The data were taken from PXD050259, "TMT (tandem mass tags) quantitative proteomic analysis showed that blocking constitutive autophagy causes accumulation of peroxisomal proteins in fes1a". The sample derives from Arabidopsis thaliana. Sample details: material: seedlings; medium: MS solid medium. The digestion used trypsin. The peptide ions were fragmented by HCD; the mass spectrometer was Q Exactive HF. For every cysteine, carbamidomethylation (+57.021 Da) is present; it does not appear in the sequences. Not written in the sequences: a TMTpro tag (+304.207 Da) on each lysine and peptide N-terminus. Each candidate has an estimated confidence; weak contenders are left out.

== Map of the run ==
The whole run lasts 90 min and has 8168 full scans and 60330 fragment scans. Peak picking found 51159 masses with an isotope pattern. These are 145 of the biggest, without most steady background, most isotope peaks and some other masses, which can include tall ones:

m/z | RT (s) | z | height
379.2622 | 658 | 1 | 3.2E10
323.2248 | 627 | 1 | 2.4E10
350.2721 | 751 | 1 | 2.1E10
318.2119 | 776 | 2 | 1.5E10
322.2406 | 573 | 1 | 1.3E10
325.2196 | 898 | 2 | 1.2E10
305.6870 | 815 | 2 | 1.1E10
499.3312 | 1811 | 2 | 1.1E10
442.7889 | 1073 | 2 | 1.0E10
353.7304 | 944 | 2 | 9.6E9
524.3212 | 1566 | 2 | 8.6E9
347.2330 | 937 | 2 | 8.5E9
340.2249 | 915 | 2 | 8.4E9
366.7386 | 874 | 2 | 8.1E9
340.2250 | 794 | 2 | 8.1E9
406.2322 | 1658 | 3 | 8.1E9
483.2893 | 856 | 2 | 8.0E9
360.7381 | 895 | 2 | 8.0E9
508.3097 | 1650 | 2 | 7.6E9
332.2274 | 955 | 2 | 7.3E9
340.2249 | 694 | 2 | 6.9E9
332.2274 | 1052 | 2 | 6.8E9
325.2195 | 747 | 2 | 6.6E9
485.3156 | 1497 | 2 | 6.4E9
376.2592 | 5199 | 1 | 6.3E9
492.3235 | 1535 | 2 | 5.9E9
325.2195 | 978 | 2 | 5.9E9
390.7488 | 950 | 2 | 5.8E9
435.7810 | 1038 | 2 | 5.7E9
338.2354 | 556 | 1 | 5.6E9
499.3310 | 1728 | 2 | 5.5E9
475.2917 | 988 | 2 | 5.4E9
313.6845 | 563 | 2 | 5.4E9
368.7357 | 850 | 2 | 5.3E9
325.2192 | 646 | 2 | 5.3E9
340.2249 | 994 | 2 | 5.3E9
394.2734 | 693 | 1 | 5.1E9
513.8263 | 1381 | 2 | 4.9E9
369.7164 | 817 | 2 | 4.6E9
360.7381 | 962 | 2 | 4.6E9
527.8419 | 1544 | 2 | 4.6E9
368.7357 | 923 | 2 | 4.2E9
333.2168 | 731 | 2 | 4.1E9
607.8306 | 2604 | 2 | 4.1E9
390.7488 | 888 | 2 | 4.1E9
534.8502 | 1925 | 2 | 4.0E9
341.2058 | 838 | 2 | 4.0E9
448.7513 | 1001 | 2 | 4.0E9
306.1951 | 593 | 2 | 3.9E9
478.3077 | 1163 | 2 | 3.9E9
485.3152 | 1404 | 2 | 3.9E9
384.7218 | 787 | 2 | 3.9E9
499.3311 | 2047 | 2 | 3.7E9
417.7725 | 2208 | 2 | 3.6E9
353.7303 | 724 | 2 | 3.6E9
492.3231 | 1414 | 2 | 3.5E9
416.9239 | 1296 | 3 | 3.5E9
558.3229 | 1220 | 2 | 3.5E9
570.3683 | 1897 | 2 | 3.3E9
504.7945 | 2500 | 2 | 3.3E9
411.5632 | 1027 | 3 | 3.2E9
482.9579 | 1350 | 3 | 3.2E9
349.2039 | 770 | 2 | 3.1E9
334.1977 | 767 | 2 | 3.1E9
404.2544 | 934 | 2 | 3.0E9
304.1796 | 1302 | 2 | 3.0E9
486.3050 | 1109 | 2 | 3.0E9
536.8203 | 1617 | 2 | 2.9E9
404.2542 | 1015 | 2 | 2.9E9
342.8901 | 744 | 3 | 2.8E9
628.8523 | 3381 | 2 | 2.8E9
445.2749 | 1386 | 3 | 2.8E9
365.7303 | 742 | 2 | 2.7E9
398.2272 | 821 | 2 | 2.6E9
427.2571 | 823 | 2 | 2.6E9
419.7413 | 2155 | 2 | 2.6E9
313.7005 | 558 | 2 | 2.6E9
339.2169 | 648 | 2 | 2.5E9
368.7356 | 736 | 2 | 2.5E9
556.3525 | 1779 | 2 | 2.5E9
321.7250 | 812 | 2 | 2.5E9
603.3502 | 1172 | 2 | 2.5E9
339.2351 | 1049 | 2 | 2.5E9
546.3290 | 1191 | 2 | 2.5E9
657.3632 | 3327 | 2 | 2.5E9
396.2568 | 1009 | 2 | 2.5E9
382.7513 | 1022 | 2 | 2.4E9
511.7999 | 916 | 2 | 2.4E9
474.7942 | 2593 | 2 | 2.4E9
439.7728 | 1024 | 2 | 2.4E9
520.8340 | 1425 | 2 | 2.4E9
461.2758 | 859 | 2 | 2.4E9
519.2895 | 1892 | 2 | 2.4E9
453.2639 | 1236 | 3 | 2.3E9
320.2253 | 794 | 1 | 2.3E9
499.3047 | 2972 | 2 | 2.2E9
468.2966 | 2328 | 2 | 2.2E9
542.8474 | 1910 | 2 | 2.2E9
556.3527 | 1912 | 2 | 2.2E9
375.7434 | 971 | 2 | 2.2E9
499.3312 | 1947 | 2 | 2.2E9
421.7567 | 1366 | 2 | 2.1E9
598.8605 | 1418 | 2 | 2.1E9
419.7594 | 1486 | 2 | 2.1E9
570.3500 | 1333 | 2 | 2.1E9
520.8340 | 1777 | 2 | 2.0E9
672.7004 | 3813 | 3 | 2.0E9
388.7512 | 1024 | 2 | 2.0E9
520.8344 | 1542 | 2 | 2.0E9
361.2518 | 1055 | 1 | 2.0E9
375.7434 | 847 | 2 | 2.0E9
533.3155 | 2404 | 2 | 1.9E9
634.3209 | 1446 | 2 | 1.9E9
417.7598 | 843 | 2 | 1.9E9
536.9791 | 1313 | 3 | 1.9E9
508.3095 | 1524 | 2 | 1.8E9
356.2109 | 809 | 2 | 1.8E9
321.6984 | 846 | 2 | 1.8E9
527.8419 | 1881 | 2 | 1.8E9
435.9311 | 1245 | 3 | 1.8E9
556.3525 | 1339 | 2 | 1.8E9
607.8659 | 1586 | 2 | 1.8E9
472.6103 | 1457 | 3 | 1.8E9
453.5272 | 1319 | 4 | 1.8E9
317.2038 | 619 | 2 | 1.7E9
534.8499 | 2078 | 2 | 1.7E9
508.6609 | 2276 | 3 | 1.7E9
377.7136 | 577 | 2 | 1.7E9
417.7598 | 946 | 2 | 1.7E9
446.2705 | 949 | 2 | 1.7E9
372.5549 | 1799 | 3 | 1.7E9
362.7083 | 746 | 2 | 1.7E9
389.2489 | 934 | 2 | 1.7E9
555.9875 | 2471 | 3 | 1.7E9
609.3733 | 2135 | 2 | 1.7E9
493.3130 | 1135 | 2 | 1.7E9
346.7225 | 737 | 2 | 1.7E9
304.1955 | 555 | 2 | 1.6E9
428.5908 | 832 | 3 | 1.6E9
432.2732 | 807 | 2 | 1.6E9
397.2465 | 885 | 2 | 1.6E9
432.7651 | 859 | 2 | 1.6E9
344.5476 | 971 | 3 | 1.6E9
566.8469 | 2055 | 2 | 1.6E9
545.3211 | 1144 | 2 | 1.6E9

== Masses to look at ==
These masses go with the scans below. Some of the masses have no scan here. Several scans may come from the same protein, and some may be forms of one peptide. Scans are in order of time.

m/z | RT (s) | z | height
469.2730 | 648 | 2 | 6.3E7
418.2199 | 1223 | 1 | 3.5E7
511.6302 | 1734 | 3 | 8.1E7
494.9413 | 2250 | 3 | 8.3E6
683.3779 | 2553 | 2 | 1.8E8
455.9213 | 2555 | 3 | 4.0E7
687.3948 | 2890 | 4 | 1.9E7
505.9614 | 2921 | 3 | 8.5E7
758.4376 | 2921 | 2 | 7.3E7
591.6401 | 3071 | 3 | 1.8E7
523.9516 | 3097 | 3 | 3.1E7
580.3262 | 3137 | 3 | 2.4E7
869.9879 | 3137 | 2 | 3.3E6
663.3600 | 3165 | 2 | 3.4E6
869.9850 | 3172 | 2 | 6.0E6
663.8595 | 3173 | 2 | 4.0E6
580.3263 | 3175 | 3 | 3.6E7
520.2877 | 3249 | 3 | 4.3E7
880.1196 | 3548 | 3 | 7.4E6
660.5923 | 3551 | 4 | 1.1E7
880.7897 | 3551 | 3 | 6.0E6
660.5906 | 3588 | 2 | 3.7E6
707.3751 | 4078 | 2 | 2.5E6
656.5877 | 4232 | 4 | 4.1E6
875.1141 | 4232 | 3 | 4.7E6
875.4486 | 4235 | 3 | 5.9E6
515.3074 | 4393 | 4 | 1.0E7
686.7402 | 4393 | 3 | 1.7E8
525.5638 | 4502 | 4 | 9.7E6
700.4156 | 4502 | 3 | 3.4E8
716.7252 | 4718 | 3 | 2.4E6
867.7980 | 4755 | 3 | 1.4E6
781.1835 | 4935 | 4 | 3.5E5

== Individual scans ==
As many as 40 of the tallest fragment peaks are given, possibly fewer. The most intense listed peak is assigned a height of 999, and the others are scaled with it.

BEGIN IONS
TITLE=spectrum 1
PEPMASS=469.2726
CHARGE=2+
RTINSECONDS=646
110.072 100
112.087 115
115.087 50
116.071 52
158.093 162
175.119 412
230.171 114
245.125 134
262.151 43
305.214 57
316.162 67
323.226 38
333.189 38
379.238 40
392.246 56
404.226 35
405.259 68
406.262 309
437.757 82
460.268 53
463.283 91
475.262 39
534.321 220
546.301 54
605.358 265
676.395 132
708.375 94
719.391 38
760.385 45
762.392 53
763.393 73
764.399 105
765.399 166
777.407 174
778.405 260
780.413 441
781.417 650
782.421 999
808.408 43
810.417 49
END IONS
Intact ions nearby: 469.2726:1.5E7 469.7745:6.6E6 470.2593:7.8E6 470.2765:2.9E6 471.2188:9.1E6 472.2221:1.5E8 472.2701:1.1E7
Fragment matches: 175.119 y1 +R | 262.151 y2 +S | 333.189 y3 +A | 404.226 y4 +A | 475.262 y5 +A | 546.301 y6 +A | 392.246 b1 +S | 463.283 b2 +A | 534.321 b3 +A | 605.358 b4 +A | 676.395 b5 +A | 158.093 y1-NH3 | 245.125 y2-NH3 | 316.162 y3-NH3 | 460.268 prec-H2O^2 | 112.087 imm R-NH3 | 305.214 intact tag
Best hit: SAAAASR (very high)
Protein: Rhodanese-like domain-containing protein 9, chloroplastic (STR9, O48529)

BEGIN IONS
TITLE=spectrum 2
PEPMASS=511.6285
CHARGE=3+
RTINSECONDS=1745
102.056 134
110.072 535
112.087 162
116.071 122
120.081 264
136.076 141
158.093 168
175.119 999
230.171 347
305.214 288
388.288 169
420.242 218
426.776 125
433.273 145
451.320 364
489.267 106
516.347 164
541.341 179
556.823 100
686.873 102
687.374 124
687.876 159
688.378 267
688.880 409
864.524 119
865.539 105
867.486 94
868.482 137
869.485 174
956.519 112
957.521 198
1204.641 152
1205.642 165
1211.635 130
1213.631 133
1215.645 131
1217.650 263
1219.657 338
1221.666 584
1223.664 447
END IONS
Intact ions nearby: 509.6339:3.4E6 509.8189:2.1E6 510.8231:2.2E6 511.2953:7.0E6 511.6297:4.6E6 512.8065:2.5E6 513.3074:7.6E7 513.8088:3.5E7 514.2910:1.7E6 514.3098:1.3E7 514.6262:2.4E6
Fragment matches: 175.119 y1 +R | 556.823 y6^2 | 420.242 b1 +D | 426.776 b2^2 +K | 158.093 y1-NH3 | 102.056 imm E | 112.087 imm R-NH3 | 120.081 imm F | 305.214 intact tag
Best hit: DKTQFER with an M+1 precursor (high)
Protein: Rhodanese-like domain-containing protein 9, chloroplastic (STR9, O48529)

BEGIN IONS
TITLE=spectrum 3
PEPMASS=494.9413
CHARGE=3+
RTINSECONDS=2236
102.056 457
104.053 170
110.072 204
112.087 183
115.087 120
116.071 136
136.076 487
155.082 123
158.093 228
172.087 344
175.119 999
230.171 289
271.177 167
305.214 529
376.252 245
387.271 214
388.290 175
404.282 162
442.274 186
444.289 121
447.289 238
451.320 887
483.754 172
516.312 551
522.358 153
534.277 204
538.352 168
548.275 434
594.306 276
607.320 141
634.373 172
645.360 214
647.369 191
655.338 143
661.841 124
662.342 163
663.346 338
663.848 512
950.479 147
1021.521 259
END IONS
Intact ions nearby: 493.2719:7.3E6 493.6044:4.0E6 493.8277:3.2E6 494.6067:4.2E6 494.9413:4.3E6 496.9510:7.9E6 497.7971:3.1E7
Fragment matches: 175.119 y1 +R | 387.271 y3 +VL | 516.312 y4 +E | 645.360 y5 +E | 483.754 b6^2 | 548.275 b7^2 +E | 158.093 y1-NH3 | 271.177 y2-NH3 | 102.056 imm E | 104.053 imm M | 112.087 imm R-NH3 | 305.214 intact tag
Best hit: RASSMEEVLR with an M+1 precursor (very high)
Protein: Glycerate dehydrogenase HPR, peroxisomal (HPR, Q9C9W5)

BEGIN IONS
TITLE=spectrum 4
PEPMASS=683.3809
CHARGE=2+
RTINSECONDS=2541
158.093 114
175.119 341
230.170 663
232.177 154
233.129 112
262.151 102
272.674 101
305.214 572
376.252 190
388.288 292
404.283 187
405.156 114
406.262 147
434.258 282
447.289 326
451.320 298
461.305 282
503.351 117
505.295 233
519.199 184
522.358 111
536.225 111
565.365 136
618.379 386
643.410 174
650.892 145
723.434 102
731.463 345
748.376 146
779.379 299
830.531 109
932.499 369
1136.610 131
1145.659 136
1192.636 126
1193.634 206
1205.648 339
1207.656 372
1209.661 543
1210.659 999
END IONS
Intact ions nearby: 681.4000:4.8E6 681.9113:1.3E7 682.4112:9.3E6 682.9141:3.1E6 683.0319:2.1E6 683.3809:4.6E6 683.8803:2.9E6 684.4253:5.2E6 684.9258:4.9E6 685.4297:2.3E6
Fragment matches: 175.119 y1 +R | 262.151 y2 +S | 536.225 y4 +NC | 748.376 y6 +LV | 932.499 y8 +AI | 434.258 b1 +E | 505.295 b2 +A | 618.379 b3 +I | 731.463 b4 +L | 830.531 b5 +V | 158.093 y1-NH3 | 405.156 y3-NH3 | 519.199 y4-NH3 | 406.262 a1 | 305.214 intact tag
Best hit: EAILVNCSR (very high)
Protein: Glycerate dehydrogenase HPR, peroxisomal (HPR, Q9C9W5)

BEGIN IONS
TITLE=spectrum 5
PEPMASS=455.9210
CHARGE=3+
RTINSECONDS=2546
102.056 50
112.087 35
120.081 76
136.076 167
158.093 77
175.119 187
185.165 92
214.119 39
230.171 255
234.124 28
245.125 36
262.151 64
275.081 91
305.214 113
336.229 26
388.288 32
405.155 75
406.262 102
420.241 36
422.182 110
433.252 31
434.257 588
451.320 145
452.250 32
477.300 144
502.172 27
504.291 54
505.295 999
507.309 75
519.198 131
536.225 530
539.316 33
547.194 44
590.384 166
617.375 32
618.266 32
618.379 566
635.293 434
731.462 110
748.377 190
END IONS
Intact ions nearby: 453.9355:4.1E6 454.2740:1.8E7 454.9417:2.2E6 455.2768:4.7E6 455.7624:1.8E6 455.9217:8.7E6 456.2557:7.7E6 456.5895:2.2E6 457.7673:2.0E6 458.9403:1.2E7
Same neutral mass as scan 4, in a different charge state and at about the same time. The peaks in common include that scan's b1, b2, b3, b4, y1, y2, y4 and y6.
Fragment matches: 175.119 y1 +R | 262.151 y2 +S | 422.182 y3 +C | 536.225 y4 +N | 635.293 y5 +V | 748.377 y6 +L | 434.257 b1 +E | 505.295 b2 +A | 618.379 b3 +I | 731.462 b4 +L | 158.093 y1-NH3 | 245.125 y2-NH3 | 405.155 y3-NH3 | 519.198 y4-NH3 | 618.266 y5-NH3 | 406.262 a1 | 477.300 a2 | 590.384 a3 | 214.119 internal VN | 275.081 internal NC | 102.056 imm E | 112.087 imm R-NH3 | 305.214 intact tag
Best hit: EAILVNCSR (very high)
Protein: Glycerate dehydrogenase HPR, peroxisomal (HPR, Q9C9W5)

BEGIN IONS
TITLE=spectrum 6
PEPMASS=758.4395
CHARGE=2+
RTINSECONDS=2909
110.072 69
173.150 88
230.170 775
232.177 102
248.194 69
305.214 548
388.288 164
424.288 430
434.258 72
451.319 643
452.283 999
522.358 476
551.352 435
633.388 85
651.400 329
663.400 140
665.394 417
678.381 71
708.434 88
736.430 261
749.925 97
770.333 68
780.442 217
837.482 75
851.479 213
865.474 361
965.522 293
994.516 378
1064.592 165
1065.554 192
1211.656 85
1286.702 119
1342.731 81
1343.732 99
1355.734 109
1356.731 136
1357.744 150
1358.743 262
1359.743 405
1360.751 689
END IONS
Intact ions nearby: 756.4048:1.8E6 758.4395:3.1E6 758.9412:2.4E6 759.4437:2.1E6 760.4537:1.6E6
Fragment matches: 451.319 y1 +K | 522.358 y2 +A | 651.400 y3 +E | 780.442 y4 +E | 851.479 y5 +A | 965.522 y6 +N | 1064.592 y7 +V | 452.283 b1 +F | 551.352 b2 +V | 665.394 b3 +N | 736.430 b4 +A | 865.474 b5 +E | 994.516 b6 +E | 1065.554 b7 +A | 633.388 y3-H2O | 424.288 a1 | 708.434 a4 | 837.482 a5 | 749.925 prec-NH3^2 | 305.214 intact tag
Best hit: FVNAEEAK (very high)
Protein: Rhodanese-like domain-containing protein 9, chloroplastic (STR9, O48529)

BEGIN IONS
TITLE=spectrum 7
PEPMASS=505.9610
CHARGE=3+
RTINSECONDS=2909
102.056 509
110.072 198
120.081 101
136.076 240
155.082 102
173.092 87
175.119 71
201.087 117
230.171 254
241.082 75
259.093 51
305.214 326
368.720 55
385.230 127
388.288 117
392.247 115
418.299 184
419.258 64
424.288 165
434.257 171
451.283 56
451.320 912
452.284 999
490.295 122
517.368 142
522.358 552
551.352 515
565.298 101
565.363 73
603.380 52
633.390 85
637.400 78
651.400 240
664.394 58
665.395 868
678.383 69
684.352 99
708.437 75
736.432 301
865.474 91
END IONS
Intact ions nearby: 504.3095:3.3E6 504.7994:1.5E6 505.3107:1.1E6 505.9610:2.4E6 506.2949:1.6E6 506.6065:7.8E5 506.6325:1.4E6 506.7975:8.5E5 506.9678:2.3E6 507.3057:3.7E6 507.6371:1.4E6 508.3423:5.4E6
The same neutral mass as scan 6, in a different charge state and at about the same time. The peaks in common include scan 6's b1, b2, b3, b4, b5, y1, y2 and y3.
Fragment matches: 451.320 y1 +K | 522.358 y2 +A | 651.400 y3 +E | 452.284 b1 +F | 551.352 b2 +V | 665.395 b3 +N | 736.432 b4 +A | 865.474 b5 +E | 633.390 y3-H2O | 424.288 a1 | 637.400 a3 | 708.437 a4 | 173.092 internal AE-CO | 201.087 internal AE | 241.082 internal EE-H2O | 259.093 internal EE | 102.056 imm E | 120.081 imm F | 305.214 intact tag
Best hit: FVNAEEAK (very high)
Protein: Rhodanese-like domain-containing protein 9, chloroplastic (STR9, O48529)

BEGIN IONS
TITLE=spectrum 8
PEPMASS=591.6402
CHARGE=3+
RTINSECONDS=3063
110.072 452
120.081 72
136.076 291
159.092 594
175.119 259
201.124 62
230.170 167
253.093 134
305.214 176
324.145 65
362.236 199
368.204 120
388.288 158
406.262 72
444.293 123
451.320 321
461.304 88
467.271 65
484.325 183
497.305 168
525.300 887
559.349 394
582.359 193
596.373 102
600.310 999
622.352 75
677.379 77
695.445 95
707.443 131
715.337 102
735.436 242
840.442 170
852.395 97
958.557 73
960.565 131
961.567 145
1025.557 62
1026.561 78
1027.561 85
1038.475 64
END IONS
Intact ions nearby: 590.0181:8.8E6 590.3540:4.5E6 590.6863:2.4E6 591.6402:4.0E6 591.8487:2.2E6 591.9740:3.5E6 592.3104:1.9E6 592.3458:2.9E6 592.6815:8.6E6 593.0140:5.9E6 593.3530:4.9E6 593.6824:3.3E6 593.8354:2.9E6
Fragment matches: 600.310 y5 | 715.337 y6 +D | 852.395 y7 +H | 1038.475 y8 +W | 362.236 b1 +G | 525.300 b2 +Y | 622.352 b3 +P | 735.436 b4 +I | 497.305 a2 | 707.443 a4 | 253.093 internal HD | 324.145 internal WH | 368.204 internal PNR | 467.271 internal PNRV | 110.072 imm H | 136.076 imm Y | 159.092 imm W | 305.214 intact tag
Best hit: GYPIWHDPNRVD (very high)
Protein: Glycerate dehydrogenase HPR, peroxisomal (HPR, Q9C9W5)

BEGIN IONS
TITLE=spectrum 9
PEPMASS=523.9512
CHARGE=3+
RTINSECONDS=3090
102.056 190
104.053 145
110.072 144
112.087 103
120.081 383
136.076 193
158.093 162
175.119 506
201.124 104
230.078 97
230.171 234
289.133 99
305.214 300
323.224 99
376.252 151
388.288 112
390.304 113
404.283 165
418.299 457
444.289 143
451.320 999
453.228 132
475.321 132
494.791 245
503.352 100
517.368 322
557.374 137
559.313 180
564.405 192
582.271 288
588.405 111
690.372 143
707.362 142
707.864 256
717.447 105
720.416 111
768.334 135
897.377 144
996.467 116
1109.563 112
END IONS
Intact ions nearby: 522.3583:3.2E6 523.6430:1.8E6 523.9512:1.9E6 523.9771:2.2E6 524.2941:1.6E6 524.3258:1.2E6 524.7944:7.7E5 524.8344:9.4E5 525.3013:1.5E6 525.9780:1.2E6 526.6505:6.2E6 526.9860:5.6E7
Fragment matches: 175.119 y1 +R | 453.228 y3 +FM | 582.271 y4 +E | 768.334 y6 +AD | 897.377 y7 +E | 494.791 b6^2 | 559.313 b7^2 +E | 158.093 y1-NH3 | 289.133 y2-NH3 | 557.374 b2-NH3 | 102.056 imm E | 104.053 imm M | 112.087 imm R-NH3 | 120.081 imm F | 305.214 intact tag
Best hit: RIVEADEFMR (very high)
Protein: Glycerate dehydrogenase HPR, peroxisomal (HPR, Q9C9W5)

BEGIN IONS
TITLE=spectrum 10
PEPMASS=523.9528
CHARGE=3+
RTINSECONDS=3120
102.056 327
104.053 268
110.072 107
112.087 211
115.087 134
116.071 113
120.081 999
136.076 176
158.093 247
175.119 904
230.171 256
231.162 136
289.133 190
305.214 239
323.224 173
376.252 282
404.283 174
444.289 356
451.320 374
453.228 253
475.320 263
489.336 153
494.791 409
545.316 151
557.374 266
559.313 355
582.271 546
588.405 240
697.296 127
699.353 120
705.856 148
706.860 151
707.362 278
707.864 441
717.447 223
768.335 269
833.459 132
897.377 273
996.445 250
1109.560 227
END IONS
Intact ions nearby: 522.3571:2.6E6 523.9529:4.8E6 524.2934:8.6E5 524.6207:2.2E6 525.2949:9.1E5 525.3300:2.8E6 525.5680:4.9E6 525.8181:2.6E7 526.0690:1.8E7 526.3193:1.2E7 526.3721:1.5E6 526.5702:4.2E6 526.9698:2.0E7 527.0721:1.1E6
Same precursor as scan 9. Recurring here: scan 9's b6^2, b7^2, y1, y3, y4, y6 and y7.
Fragment matches: 175.119 y1 +R | 453.228 y3 +FM | 582.271 y4 +E | 697.296 y5 +D | 768.335 y6 +A | 897.377 y7 +E | 996.445 y8 +V | 231.162 b1^2 +R | 494.791 b6^2 | 559.313 b7^2 +E | 158.093 y1-NH3 | 289.133 y2-NH3 | 557.374 b2-NH3 | 102.056 imm E | 104.053 imm M | 112.087 imm R-NH3 | 120.081 imm F | 305.214 intact tag
Best hit: RIVEADEFMR (very high)
Protein: Glycerate dehydrogenase HPR, peroxisomal (HPR, Q9C9W5)

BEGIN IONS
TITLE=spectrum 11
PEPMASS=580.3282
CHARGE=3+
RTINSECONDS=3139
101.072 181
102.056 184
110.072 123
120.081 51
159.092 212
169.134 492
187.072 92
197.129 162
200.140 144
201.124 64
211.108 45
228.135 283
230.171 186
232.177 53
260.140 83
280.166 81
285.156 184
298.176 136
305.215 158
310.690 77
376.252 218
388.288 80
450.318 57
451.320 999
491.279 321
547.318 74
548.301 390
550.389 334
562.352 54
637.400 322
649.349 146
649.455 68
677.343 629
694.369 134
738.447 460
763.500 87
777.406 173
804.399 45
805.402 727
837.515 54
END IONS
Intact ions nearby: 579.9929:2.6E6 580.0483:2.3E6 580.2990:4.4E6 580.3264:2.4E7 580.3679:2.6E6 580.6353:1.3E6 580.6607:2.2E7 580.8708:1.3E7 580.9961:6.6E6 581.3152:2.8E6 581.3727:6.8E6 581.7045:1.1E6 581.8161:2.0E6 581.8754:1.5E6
Fragment matches: 451.320 y1 +K | 637.400 y2 +W | 738.447 y3 +T | 837.515 y4 +V | 376.252 b1 +A | 491.279 b2 +N(+0.98) | 548.301 b3 +G | 677.343 b4 +E | 805.402 b5 +Q | 310.690 y2-NH3^2 | 649.349 a4 | 777.406 a5 | 169.134 internal PV-CO | 187.072 internal GE | 197.129 internal PV | 201.124 internal VT | 280.166 internal PVT-H2O | 298.176 internal PVT | 101.072 imm Q | 102.056 imm E | 159.092 imm W | 305.215 intact tag
Best hit: AN(+0.98)GEQPVTWK (very high)
Protein: Glycerate dehydrogenase HPR, peroxisomal (HPR, Q9C9W5)

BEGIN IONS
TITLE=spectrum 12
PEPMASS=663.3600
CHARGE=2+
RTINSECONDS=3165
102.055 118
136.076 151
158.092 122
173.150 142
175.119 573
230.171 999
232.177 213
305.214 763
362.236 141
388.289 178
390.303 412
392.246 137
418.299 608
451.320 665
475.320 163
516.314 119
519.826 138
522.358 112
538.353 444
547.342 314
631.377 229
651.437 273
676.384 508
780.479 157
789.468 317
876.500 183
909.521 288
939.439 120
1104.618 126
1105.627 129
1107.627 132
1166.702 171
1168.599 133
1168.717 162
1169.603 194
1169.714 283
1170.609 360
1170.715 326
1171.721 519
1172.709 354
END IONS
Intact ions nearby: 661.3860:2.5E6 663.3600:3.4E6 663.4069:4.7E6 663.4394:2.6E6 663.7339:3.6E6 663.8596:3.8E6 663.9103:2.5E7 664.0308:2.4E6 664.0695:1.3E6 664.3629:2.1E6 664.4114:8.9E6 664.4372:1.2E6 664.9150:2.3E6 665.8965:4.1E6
Fragment matches: 175.119 y1 +R | 516.314 y4 +EVL | 939.439 b6 | 158.092 y1-NH3 | 102.055 imm E | 305.214 intact tag
Best hit: ASSMEEVLR (high)
Protein: Glycerate dehydrogenase HPR, peroxisomal (HPR, Q9C9W5)

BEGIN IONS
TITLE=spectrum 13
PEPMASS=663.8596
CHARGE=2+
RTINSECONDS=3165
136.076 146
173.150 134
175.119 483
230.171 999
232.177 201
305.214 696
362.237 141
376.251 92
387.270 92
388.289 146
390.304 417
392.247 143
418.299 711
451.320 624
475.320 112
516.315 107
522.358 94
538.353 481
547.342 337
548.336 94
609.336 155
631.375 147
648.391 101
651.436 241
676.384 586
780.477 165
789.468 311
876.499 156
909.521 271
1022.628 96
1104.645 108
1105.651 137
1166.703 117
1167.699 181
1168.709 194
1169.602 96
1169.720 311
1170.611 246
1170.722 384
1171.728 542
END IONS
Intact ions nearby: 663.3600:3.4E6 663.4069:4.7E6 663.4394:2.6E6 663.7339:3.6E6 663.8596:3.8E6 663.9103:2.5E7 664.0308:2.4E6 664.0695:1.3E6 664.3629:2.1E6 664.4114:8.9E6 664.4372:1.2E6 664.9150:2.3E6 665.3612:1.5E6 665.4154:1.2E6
Fragment matches: 175.119 y1 +R | 387.270 y3 +VL | 516.315 y4 +E | 376.251 b1 +A | 305.214 intact tag
Best hit: ASSMEEVLR with an M+1 precursor (moderate)
Protein: Glycerate dehydrogenase HPR, peroxisomal (HPR, Q9C9W5), if the peptide is right

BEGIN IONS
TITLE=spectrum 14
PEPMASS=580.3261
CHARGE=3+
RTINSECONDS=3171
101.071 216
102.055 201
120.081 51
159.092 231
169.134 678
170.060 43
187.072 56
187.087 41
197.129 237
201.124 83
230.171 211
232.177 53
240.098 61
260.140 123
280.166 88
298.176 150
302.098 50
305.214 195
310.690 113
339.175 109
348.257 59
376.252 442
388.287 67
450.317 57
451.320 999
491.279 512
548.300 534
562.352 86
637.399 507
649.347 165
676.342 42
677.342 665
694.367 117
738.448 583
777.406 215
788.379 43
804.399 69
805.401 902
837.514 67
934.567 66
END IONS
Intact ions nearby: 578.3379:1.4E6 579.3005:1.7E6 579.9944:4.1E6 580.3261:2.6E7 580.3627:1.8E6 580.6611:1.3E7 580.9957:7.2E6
The same precursor as scan 11. Recurring here: scan 11's b2, b3, b4, b5, y1, y2, y3 and y4.
Fragment matches: 451.320 y1 +K | 637.399 y2 +W | 738.448 y3 +T | 837.514 y4 +V | 934.567 y5 +P | 376.252 b1 +A | 491.279 b2 +N(+0.98) | 548.300 b3 +G | 677.342 b4 +E | 805.401 b5 +Q | 310.690 y2-NH3^2 | 788.379 b5-NH3 | 348.257 a1 | 649.347 a4 | 777.406 a5 | 169.134 internal PV-CO | 187.072 internal GE | 197.129 internal PV | 201.124 internal VT | 280.166 internal PVT-H2O | 298.176 internal PVT | 302.098 internal N(+0.98)GE | 101.071 imm Q | 102.055 imm E | 159.092 imm W | 305.214 intact tag
Best hit: AN(+0.98)GEQPVTWK (very high)
Protein: Glycerate dehydrogenase HPR, peroxisomal (HPR, Q9C9W5)

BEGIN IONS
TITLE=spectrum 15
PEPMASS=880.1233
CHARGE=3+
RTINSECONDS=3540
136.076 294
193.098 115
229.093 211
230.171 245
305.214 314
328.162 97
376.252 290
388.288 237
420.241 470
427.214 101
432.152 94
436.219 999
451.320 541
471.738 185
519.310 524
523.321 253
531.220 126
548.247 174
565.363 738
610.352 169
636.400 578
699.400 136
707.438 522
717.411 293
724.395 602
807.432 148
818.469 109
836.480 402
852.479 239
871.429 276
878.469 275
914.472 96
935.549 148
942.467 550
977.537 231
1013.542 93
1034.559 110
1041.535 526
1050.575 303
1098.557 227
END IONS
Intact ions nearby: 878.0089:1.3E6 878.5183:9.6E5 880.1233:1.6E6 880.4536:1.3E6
Fragment matches: 451.320 y1 +K | 565.363 y2 +N | 636.400 y3 +A | 707.438 y4 +A | 836.480 y5 +E | 935.549 y6 +V | 1050.575 y7 +D | 376.252 b1 +A | 523.321 b2 +F | 610.352 b3 +S | 724.395 b4 +N | 871.429 b5 +M(+15.99) | 942.467 b6 +A | 1041.535 b7 +V | 1098.557 b8 +G | 818.469 y5-H2O | 807.432 b5-CH4SO | 878.469 b6-CH4SO | 977.537 b7-CH4SO | 1034.559 b8-CH4SO | 914.472 a6 | 1013.542 a7 | 229.093 internal NN | 328.162 internal NNV | 136.076 imm Y | 305.214 intact tag
Best hit: AFSNM(+15.99)AVGYNNVDVEAANK (very high)
Protein: Glycerate dehydrogenase HPR, peroxisomal (HPR, Q9C9W5)

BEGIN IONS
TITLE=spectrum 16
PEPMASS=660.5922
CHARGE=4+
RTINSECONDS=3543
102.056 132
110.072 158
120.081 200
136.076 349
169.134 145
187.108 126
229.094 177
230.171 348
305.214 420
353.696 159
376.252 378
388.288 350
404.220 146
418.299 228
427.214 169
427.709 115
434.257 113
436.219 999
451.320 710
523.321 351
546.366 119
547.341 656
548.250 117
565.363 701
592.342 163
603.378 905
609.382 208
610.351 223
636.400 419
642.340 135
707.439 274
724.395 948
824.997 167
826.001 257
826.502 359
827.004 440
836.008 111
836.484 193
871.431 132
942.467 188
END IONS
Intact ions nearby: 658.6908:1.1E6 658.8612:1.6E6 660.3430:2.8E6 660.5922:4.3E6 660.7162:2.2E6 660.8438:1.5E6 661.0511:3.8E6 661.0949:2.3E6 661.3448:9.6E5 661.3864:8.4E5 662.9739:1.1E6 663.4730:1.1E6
Fragment matches: 451.320 y1 +K | 565.363 y2 +N | 636.400 y3 +A | 707.439 y4 +A | 836.484 y5 +E | 376.252 b1 +A | 523.321 b2 +F | 610.351 b3 +S | 724.395 b4 +N | 871.431 b5 +M(+15.99) | 942.467 b6 +A | 592.342 b3-H2O | 229.094 internal NN | 102.056 imm E | 120.081 imm F | 136.076 imm Y | 305.214 intact tag
Best hit: AFSNM(+15.99)AVGYNNVDVEAANK with an M+1 precursor (high)
Protein: Glycerate dehydrogenase HPR, peroxisomal (HPR, Q9C9W5)

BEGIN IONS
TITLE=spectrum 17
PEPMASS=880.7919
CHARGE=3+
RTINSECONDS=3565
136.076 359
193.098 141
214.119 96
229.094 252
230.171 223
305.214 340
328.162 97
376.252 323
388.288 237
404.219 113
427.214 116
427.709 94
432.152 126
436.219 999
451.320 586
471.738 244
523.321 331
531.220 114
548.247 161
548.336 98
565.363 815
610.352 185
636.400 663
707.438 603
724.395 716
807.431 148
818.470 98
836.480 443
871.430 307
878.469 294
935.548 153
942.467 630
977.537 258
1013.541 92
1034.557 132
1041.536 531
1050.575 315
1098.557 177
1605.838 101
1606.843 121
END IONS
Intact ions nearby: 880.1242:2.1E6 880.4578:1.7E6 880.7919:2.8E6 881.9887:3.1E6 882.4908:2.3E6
Fragment matches: 451.320 y1 +K | 565.363 y2 +N | 636.400 y3 +A | 707.438 y4 +A | 836.480 y5 +E | 935.548 y6 +V | 1050.575 y7 +D | 376.252 b1 +A | 523.321 b2 +F | 610.352 b3 +S | 724.395 b4 +N | 871.430 b5 +M(+15.99) | 942.467 b6 +A | 1041.536 b7 +V | 1098.557 b8 +G | 548.336 y2-NH3 | 818.470 y5-H2O | 807.431 b5-CH4SO | 878.469 b6-CH4SO | 977.537 b7-CH4SO | 1034.557 b8-CH4SO | 1013.541 a7 | 214.119 internal NV | 229.094 internal NN | 328.162 internal NNV | 136.076 imm Y | 305.214 intact tag
Best hit: AFSNM(+15.99)AVGYNNVDVEAANK with an M+2 precursor (high)
Protein: Glycerate dehydrogenase HPR, peroxisomal (HPR, Q9C9W5)

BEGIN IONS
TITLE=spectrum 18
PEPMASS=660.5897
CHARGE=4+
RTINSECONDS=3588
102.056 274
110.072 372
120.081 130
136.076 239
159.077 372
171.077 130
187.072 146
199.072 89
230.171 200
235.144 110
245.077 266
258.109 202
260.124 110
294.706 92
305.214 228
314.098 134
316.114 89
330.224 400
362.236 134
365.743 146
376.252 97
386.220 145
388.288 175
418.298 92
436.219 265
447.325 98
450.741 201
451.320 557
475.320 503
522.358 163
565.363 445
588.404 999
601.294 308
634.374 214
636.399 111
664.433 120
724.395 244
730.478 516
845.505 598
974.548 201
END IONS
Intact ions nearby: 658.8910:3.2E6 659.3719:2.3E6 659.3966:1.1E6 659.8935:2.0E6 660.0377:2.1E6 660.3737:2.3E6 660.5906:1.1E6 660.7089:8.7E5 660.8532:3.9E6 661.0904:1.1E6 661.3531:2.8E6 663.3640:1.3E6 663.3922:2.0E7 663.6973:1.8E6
Fragment matches: 451.320 y1 +K | 565.363 y2 +N | 636.399 y3 +A | 376.252 b1 +A | 724.395 b4 +FSN | 102.056 imm E | 120.081 imm F | 136.076 imm Y | 305.214 intact tag
Best hit: AFSNM(+15.99)AVGYNNVDVEAANK with an M+1 precursor (low) / AFSNM(+15.99)AVGYN(+0.98)NVDVEAANK (very low) / AFSNM(+15.99)AVGYNN(+0.98)VDVEAANK (very low)
Deamidation and a 13C precursor both add about 1 Da.
Protein: Glycerate dehydrogenase HPR, peroxisomal (HPR, Q9C9W5)

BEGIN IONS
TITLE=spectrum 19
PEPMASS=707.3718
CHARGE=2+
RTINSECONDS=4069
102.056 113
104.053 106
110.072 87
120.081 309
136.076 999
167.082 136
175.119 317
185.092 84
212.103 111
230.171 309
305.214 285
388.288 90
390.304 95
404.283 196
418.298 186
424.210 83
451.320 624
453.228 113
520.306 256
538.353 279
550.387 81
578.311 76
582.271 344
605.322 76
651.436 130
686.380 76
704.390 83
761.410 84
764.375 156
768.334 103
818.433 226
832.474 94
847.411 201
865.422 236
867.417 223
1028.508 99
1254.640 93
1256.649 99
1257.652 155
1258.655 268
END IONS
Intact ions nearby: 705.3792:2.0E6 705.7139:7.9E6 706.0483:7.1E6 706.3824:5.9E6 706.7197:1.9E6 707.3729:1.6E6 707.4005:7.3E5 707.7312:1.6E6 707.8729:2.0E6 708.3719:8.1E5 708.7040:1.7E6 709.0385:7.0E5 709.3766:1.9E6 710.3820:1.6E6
Relative to scan 9, this peptide measures about 156.10 Da lighter. Shared peaks include that scan's y1, y3, y4 and y6.
Fragment matches: 175.119 y1 +R | 453.228 y3 +FM | 582.271 y4 +E | 768.334 y6 +AD | 418.298 b1 +I | 832.474 b5 | 390.304 a1 | 102.056 imm E | 104.053 imm M | 120.081 imm F | 305.214 intact tag
Best hit: IVEADEFMR (very high)
Protein: Glycerate dehydrogenase HPR, peroxisomal (HPR, Q9C9W5)
Probable second peptide in the scan: SADGETYVTGLAISK, charge 3, m/z 707.40; its peaks: 451.320 y1 | 538.353 y2 | 578.311 b3 | 651.436 y3 | 764.375 b5 | 865.422 b6

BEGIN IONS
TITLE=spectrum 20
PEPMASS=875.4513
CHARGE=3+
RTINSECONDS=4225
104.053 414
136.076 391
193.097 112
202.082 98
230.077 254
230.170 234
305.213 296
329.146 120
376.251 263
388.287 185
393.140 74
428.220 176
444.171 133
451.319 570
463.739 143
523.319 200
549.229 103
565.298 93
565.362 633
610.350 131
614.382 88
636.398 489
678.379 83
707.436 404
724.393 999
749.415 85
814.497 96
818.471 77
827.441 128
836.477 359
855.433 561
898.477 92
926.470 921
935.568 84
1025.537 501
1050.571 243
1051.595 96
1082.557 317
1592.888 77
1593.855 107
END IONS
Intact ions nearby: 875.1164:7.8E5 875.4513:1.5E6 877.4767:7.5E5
Fragment matches: 451.319 y1 +K | 565.362 y2 +N | 636.398 y3 +A | 707.436 y4 +A | 836.477 y5 +E | 1050.571 y7 +DV | 376.251 b1 +A | 523.319 b2 +F | 610.350 b3 +S | 724.393 b4 +N | 855.433 b5 +M | 926.470 b6 +A | 1025.537 b7 +V | 1082.557 b8 +G | 818.471 y5-H2O | 827.441 a5 | 898.477 a6 | 202.082 internal SN | 230.077 internal N(+0.98)N | 329.146 internal N(+0.98)NV | 393.140 internal YN(+0.98)N | 444.171 internal N(+0.98)NVD | 104.053 imm M | 136.076 imm Y | 305.213 intact tag
Best hit: AFSNMAVGYN(+0.98)NVDVEAANK with an M+1 precursor (low) / AFSNMAVGYNN(+0.98)VDVEAANK with an M+1 precursor (very low) / AFSNMAVGYNNVDVEAANK with an M+2 precursor (very low)
Deamidation and a 13C precursor both add about 1 Da.
Protein: Glycerate dehydrogenase HPR, peroxisomal (HPR, Q9C9W5)

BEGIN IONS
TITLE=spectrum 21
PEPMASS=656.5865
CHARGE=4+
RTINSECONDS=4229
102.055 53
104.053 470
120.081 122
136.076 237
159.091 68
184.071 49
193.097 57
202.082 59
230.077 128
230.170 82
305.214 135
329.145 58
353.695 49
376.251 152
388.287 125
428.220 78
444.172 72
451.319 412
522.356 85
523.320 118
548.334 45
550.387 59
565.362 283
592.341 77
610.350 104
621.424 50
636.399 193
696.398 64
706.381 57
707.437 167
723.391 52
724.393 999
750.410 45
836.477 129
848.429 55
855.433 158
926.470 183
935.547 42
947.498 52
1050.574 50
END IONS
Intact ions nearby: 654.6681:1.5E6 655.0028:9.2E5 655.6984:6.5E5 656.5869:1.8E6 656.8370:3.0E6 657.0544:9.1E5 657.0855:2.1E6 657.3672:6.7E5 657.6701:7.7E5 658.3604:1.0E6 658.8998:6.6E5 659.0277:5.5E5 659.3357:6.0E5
Fragment matches: 451.319 y1 +K | 565.362 y2 +N | 636.399 y3 +A | 707.437 y4 +A | 836.477 y5 +E | 935.547 y6 +V | 1050.574 y7 +D | 376.251 b1 +A | 523.320 b2 +F | 610.350 b3 +S | 724.393 b4 +N | 855.433 b5 +M | 926.470 b6 +A | 548.334 y2-NH3 | 592.341 b3-H2O | 706.381 b4-H2O | 696.398 a4 | 184.071 internal SN-H2O | 202.082 internal SN | 230.077 internal N(+0.98)N | 329.145 internal N(+0.98)NV | 444.172 internal N(+0.98)NVD | 102.055 imm E | 104.053 imm M | 120.081 imm F | 136.076 imm Y | 305.214 intact tag
Best hit: AFSNMAVGYN(+0.98)NVDVEAANK (low) / AFSNMAVGYNN(+0.98)VDVEAANK (very low)
Protein: Glycerate dehydrogenase HPR, peroxisomal (HPR, Q9C9W5)

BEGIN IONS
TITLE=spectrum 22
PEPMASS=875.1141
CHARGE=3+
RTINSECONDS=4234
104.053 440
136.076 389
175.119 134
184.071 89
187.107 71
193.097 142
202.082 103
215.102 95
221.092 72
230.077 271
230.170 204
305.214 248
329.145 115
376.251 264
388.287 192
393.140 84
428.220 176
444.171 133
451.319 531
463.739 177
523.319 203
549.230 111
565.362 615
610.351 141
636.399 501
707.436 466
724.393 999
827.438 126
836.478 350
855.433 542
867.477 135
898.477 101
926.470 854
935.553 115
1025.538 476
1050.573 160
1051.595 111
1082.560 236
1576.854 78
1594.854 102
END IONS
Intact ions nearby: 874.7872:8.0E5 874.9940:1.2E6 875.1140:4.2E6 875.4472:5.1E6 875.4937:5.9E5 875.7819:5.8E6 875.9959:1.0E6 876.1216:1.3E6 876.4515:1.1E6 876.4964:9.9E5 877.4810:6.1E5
Fragment matches: 451.319 y1 +K | 565.362 y2 +N | 636.399 y3 +A | 707.436 y4 +A | 836.478 y5 +E | 935.553 y6 +V | 1050.573 y7 +D | 376.251 b1 +A | 523.319 b2 +F | 610.351 b3 +S | 724.393 b4 +N | 855.433 b5 +M | 926.470 b6 +A | 1025.538 b7 +V | 1082.560 b8 +G | 827.438 a5 | 898.477 a6 | 184.071 internal SN-H2O | 187.107 internal VD-CO | 193.097 internal GY-CO | 202.082 internal SN | 215.102 internal VD | 221.092 internal GY | 230.077 internal N(+0.98)N | 329.145 internal N(+0.98)NV | 393.140 internal YN(+0.98)N | 444.171 internal N(+0.98)NVD | 104.053 imm M | 136.076 imm Y | 305.214 intact tag
Best hit: AFSNMAVGYN(+0.98)NVDVEAANK (low) / AFSNMAVGYNN(+0.98)VDVEAANK (low)
Protein: Glycerate dehydrogenase HPR, peroxisomal (HPR, Q9C9W5)

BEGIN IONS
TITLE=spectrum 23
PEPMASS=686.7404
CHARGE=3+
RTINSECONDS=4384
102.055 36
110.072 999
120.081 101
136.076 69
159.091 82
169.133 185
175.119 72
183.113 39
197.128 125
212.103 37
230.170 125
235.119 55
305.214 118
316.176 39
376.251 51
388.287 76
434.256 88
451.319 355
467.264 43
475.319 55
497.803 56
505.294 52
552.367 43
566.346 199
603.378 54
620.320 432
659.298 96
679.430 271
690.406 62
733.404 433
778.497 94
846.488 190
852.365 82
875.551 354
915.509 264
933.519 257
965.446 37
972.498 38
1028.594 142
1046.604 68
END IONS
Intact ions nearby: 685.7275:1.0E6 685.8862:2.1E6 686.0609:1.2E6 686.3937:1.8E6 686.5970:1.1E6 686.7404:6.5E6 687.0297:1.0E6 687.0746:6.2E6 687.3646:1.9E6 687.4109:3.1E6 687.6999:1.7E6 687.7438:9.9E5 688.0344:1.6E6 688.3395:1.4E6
Fragment matches: 451.319 y1 +K | 566.346 y2 +D | 679.430 y3 +L | 778.497 y4 +V | 875.551 y5 +P | 434.256 b1 +E | 505.294 b2 +A | 620.320 b3 +D | 733.404 b4 +L | 846.488 b5 +I | 933.519 b6 +S | 1046.604 b7 +L | 497.803 y6-H2O^2 | 915.509 b6-H2O | 1028.594 b7-H2O | 169.133 internal PV-CO | 197.128 internal PV | 235.119 internal HP | 102.055 imm E | 110.072 imm H | 305.214 intact tag
Best hit: EADLISLHPVLDK (very high)
Protein: Glycerate dehydrogenase HPR, peroxisomal (HPR, Q9C9W5)

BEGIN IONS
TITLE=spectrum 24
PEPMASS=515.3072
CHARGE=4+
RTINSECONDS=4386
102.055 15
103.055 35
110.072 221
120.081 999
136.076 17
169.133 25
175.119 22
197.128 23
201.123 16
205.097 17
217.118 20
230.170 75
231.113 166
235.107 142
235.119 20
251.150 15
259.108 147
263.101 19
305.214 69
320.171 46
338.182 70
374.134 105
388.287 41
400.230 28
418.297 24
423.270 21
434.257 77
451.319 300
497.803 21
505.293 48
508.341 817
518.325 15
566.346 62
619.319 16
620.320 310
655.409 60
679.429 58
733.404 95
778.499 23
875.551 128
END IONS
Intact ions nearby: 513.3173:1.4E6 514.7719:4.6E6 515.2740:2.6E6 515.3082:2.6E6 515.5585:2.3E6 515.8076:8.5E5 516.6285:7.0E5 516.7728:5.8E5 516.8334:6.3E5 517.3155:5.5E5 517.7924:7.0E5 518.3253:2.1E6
The same neutral mass as scan 23, at another charge and at about the same time. Shared peaks include that scan's b2, b3, b4, y1, y2, y3, y4 and y5.
Fragment matches: 451.319 y1 +K | 566.346 y2 +D | 679.429 y3 +L | 778.499 y4 +V | 875.551 y5 +P | 434.257 b1 +E | 505.293 b2 +A | 620.320 b3 +D | 733.404 b4 +L | 497.803 y6-H2O^2 | 320.171 internal SLH-H2O | 338.182 internal SLH | 102.055 imm E | 110.072 imm H | 305.214 intact tag
Best hit: EADLISLHPVLDK (very high)
Protein: Glycerate dehydrogenase HPR, peroxisomal (HPR, Q9C9W5)

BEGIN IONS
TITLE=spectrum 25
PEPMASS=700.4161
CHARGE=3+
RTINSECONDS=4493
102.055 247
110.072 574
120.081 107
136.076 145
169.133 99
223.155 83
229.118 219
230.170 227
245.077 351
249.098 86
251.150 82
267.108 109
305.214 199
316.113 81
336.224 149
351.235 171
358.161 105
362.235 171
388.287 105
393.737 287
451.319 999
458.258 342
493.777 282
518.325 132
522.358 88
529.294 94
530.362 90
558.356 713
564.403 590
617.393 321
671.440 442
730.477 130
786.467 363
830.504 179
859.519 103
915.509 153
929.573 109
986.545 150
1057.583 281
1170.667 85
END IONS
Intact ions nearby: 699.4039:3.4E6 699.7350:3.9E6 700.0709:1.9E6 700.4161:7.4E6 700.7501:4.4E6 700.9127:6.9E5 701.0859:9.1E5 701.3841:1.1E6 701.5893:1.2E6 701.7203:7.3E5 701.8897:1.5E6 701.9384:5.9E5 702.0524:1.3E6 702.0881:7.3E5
Fragment matches: 451.319 y1 +K | 564.403 y2 +L | 351.235 y3^2 +H | 830.504 y4 +E | 929.573 y5 +V | 362.235 b1 +G | 558.356 b3 +PV | 671.440 b4 +I | 786.467 b5 +D | 915.509 b6 +E | 986.545 b7 +A | 1057.583 b8 +A | 1170.667 b9 +L | 530.362 a3 | 223.155 internal HL-CO | 229.118 internal ID | 245.077 internal DE | 249.098 internal EH-H2O | 251.150 internal HL | 267.108 internal EH | 316.113 internal DEA | 358.161 internal IDE | 102.055 imm E | 110.072 imm H | 305.214 intact tag
Best hit: GPVIDEAALVEHLK (very high)
Protein: Glycerate dehydrogenase HPR, peroxisomal (HPR, Q9C9W5)

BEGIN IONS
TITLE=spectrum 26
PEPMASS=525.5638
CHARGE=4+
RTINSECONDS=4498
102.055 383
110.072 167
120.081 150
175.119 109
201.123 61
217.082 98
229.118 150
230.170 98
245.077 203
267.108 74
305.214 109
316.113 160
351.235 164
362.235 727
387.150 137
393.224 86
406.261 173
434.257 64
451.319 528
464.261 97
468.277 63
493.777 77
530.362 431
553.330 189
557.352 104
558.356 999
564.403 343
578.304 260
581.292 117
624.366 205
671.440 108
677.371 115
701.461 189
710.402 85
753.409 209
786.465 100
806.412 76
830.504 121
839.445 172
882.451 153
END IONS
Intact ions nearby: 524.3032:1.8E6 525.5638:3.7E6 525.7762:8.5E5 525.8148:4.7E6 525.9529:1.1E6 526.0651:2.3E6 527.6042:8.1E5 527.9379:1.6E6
The same neutral mass as scan 25, in a different charge state and at about the same time. Shared peaks include scan 25's b1, b3, b4, b5, y1, y2, y3^2 and y4.
Fragment matches: 451.319 y1 +K | 564.403 y2 +L | 701.461 y3 +H | 351.235 y3^2 | 830.504 y4 +E | 557.352 y7^2 +ALV | 362.235 b1 +G | 558.356 b3 +PV | 671.440 b4 +I | 786.465 b5 +D | 530.362 a3 | 201.123 internal ID-CO | 217.082 internal DE-CO | 229.118 internal ID | 245.077 internal DE | 267.108 internal EH | 316.113 internal DEA | 387.150 internal DEAA | 102.055 imm E | 110.072 imm H | 305.214 intact tag
Best hit: GPVIDEAALVEHLK (very high)
Protein: Glycerate dehydrogenase HPR, peroxisomal (HPR, Q9C9W5)

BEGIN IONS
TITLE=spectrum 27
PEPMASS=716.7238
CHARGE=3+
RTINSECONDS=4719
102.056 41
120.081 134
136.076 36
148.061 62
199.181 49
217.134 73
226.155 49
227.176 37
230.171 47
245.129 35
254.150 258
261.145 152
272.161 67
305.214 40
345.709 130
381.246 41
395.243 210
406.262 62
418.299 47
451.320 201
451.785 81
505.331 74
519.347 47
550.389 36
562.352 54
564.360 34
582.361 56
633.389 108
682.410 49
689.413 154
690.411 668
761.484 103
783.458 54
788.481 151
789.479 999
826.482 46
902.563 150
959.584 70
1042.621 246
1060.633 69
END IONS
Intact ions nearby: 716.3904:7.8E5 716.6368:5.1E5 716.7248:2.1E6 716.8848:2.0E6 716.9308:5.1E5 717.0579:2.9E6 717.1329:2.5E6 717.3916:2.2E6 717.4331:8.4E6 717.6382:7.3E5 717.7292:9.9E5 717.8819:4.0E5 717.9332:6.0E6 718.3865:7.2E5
Fragment matches: 451.320 y1 +K | 582.361 y2 +M | 826.482 y4 +PF | 689.413 b4 | 788.481 b5 +V | 102.056 imm E | 120.081 imm F | 305.214 intact tag
Best hit: VGLDVFEEEPFMK (high)
Protein: Glycerate dehydrogenase HPR, peroxisomal (HPR, Q9C9W5)

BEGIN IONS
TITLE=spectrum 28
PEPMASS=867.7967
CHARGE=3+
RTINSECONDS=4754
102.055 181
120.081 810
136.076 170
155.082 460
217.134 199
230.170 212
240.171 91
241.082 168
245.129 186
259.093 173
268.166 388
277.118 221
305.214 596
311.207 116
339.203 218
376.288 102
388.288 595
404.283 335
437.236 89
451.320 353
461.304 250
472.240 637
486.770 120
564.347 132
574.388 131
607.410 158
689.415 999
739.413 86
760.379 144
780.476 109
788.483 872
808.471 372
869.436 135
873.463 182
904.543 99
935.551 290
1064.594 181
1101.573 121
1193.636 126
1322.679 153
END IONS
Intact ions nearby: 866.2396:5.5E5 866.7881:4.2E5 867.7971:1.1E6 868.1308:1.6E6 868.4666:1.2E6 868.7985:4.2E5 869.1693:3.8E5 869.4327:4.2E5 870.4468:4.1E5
Relative to scan 27, the neutral mass is about 453.22 Da heavier. Shared peaks include that scan's b4 and b5. Shifted by that mass: that scan's y1 to 904.543 (y6 here).
Fragment matches: 472.240 y5 | 904.543 y6 +K | 404.283 b1 +V | 461.304 b2 +G | 574.388 b3 +L | 689.415 b4 +D | 788.483 b5 +V | 935.551 b6 +F | 1064.594 b7 +E | 1193.636 b8 +E | 1322.679 b9 +E | 376.288 a1 | 155.082 internal PG | 217.134 internal PF-CO | 241.082 internal EE-H2O | 245.129 internal PF | 259.093 internal EE | 268.166 internal PGL | 277.118 internal FE | 339.203 internal PGLA | 564.347 internal MK | 808.471 internal PFMK | 102.055 imm E | 120.081 imm F | 305.214 intact tag
Best hit: VGLDVFEEEPFMKPGLAD (very high)
Protein: Glycerate dehydrogenase HPR, peroxisomal (HPR, Q9C9W5)

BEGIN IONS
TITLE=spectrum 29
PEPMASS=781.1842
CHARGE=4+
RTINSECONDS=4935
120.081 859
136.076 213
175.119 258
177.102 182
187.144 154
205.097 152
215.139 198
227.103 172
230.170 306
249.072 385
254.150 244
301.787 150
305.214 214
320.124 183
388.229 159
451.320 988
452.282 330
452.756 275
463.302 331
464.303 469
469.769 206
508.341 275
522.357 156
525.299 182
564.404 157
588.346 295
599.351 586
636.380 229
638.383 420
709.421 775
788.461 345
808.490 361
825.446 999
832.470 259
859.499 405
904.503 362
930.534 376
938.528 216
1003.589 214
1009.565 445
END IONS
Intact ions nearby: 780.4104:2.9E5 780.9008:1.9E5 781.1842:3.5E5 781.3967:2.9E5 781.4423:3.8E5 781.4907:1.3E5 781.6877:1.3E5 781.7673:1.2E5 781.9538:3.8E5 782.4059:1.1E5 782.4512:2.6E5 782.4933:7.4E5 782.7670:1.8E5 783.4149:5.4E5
Fragment matches: 175.119 y1 +R | 388.229 y4 +AAA | 588.346 y6 +SL | 788.461 y8 +SL | 859.499 y9 +A | 930.534 y10 +A | 525.299 b2 +YG | 638.383 b3 +I | 709.421 b4 +A | 808.490 b5 +V | 254.150 internal PGV | 136.076 imm Y | 305.214 intact tag
Best hit: YGIAVGNTPGVLTETTAELAASLSLAAAR (high)
Protein: Glycerate dehydrogenase HPR, peroxisomal (HPR, Q9C9W5)

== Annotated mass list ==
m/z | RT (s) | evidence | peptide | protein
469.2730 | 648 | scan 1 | SAAAASR | STR9
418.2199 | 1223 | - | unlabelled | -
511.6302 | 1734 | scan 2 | DKTQFER with an M+1 precursor | STR9
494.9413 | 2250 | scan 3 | RASSMEEVLR with an M+1 precursor | HPR
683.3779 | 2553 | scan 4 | EAILVNCSR | HPR
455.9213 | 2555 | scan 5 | EAILVNCSR | HPR
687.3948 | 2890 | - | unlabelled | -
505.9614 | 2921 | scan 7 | FVNAEEAK | STR9
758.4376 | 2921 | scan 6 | FVNAEEAK | STR9
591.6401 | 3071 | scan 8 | GYPIWHDPNRVD | HPR
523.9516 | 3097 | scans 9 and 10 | RIVEADEFMR | HPR
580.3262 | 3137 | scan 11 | AN(+0.98)GEQPVTWK | HPR
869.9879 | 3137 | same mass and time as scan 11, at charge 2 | AN(+0.98)GEQPVTWK | HPR
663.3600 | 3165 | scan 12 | ASSMEEVLR | HPR
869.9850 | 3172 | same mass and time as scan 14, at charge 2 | AN(+0.98)GEQPVTWK | HPR
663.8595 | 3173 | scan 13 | ASSMEEVLR with an M+1 precursor (uncertain) | HPR, if the peptide is right
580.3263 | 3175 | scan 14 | AN(+0.98)GEQPVTWK | HPR
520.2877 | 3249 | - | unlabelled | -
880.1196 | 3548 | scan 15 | AFSNM(+15.99)AVGYNNVDVEAANK | HPR
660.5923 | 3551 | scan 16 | AFSNM(+15.99)AVGYNNVDVEAANK with an M+1 precursor | HPR
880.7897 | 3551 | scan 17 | AFSNM(+15.99)AVGYNNVDVEAANK with an M+2 precursor | HPR
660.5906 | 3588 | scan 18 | AFSNM(+15.99)AVGYNNVDVEAANK with an M+1 precursor (uncertain) | HPR
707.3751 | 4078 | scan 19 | IVEADEFMR | HPR
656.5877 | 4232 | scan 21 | AFSNMAVGYN(+0.98)NVDVEAANK (uncertain) | HPR
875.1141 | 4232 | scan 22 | AFSNMAVGYN(+0.98)NVDVEAANK (uncertain) | HPR
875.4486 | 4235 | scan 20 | AFSNMAVGYN(+0.98)NVDVEAANK with an M+1 precursor (uncertain) | HPR
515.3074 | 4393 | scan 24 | EADLISLHPVLDK | HPR
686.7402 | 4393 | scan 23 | EADLISLHPVLDK | HPR
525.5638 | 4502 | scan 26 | GPVIDEAALVEHLK | HPR
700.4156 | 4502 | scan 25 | GPVIDEAALVEHLK | HPR
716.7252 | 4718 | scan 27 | VGLDVFEEEPFMK | HPR
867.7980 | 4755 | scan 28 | VGLDVFEEEPFMKPGLAD | HPR
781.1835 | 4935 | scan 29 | YGIAVGNTPGVLTETTAELAASLSLAAAR | HPR

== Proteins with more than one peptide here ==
- Scans 1, 2, 6 and 7: 3 peptides of Rhodanese-like domain-containing protein 9, chloroplastic (STR9, O48529). These scans cover residues 51-58, 73-79 and 151-157 of its 234 residues.
- Scans 3, 4, 5, 8, 9, 10, 11, 12, 14, 15, 16, 17, 18, 19, 20, 21, 22, 23, 24, 25, 26, 27, 28 and 29: 13 peptides of Glycerate dehydrogenase HPR, peroxisomal (HPR, Q9C9W5). These scans cover residues 89-146, 216-248, 265-287, 294-311 and 346-357 of its 386 residues. Scan 13 may belong here too.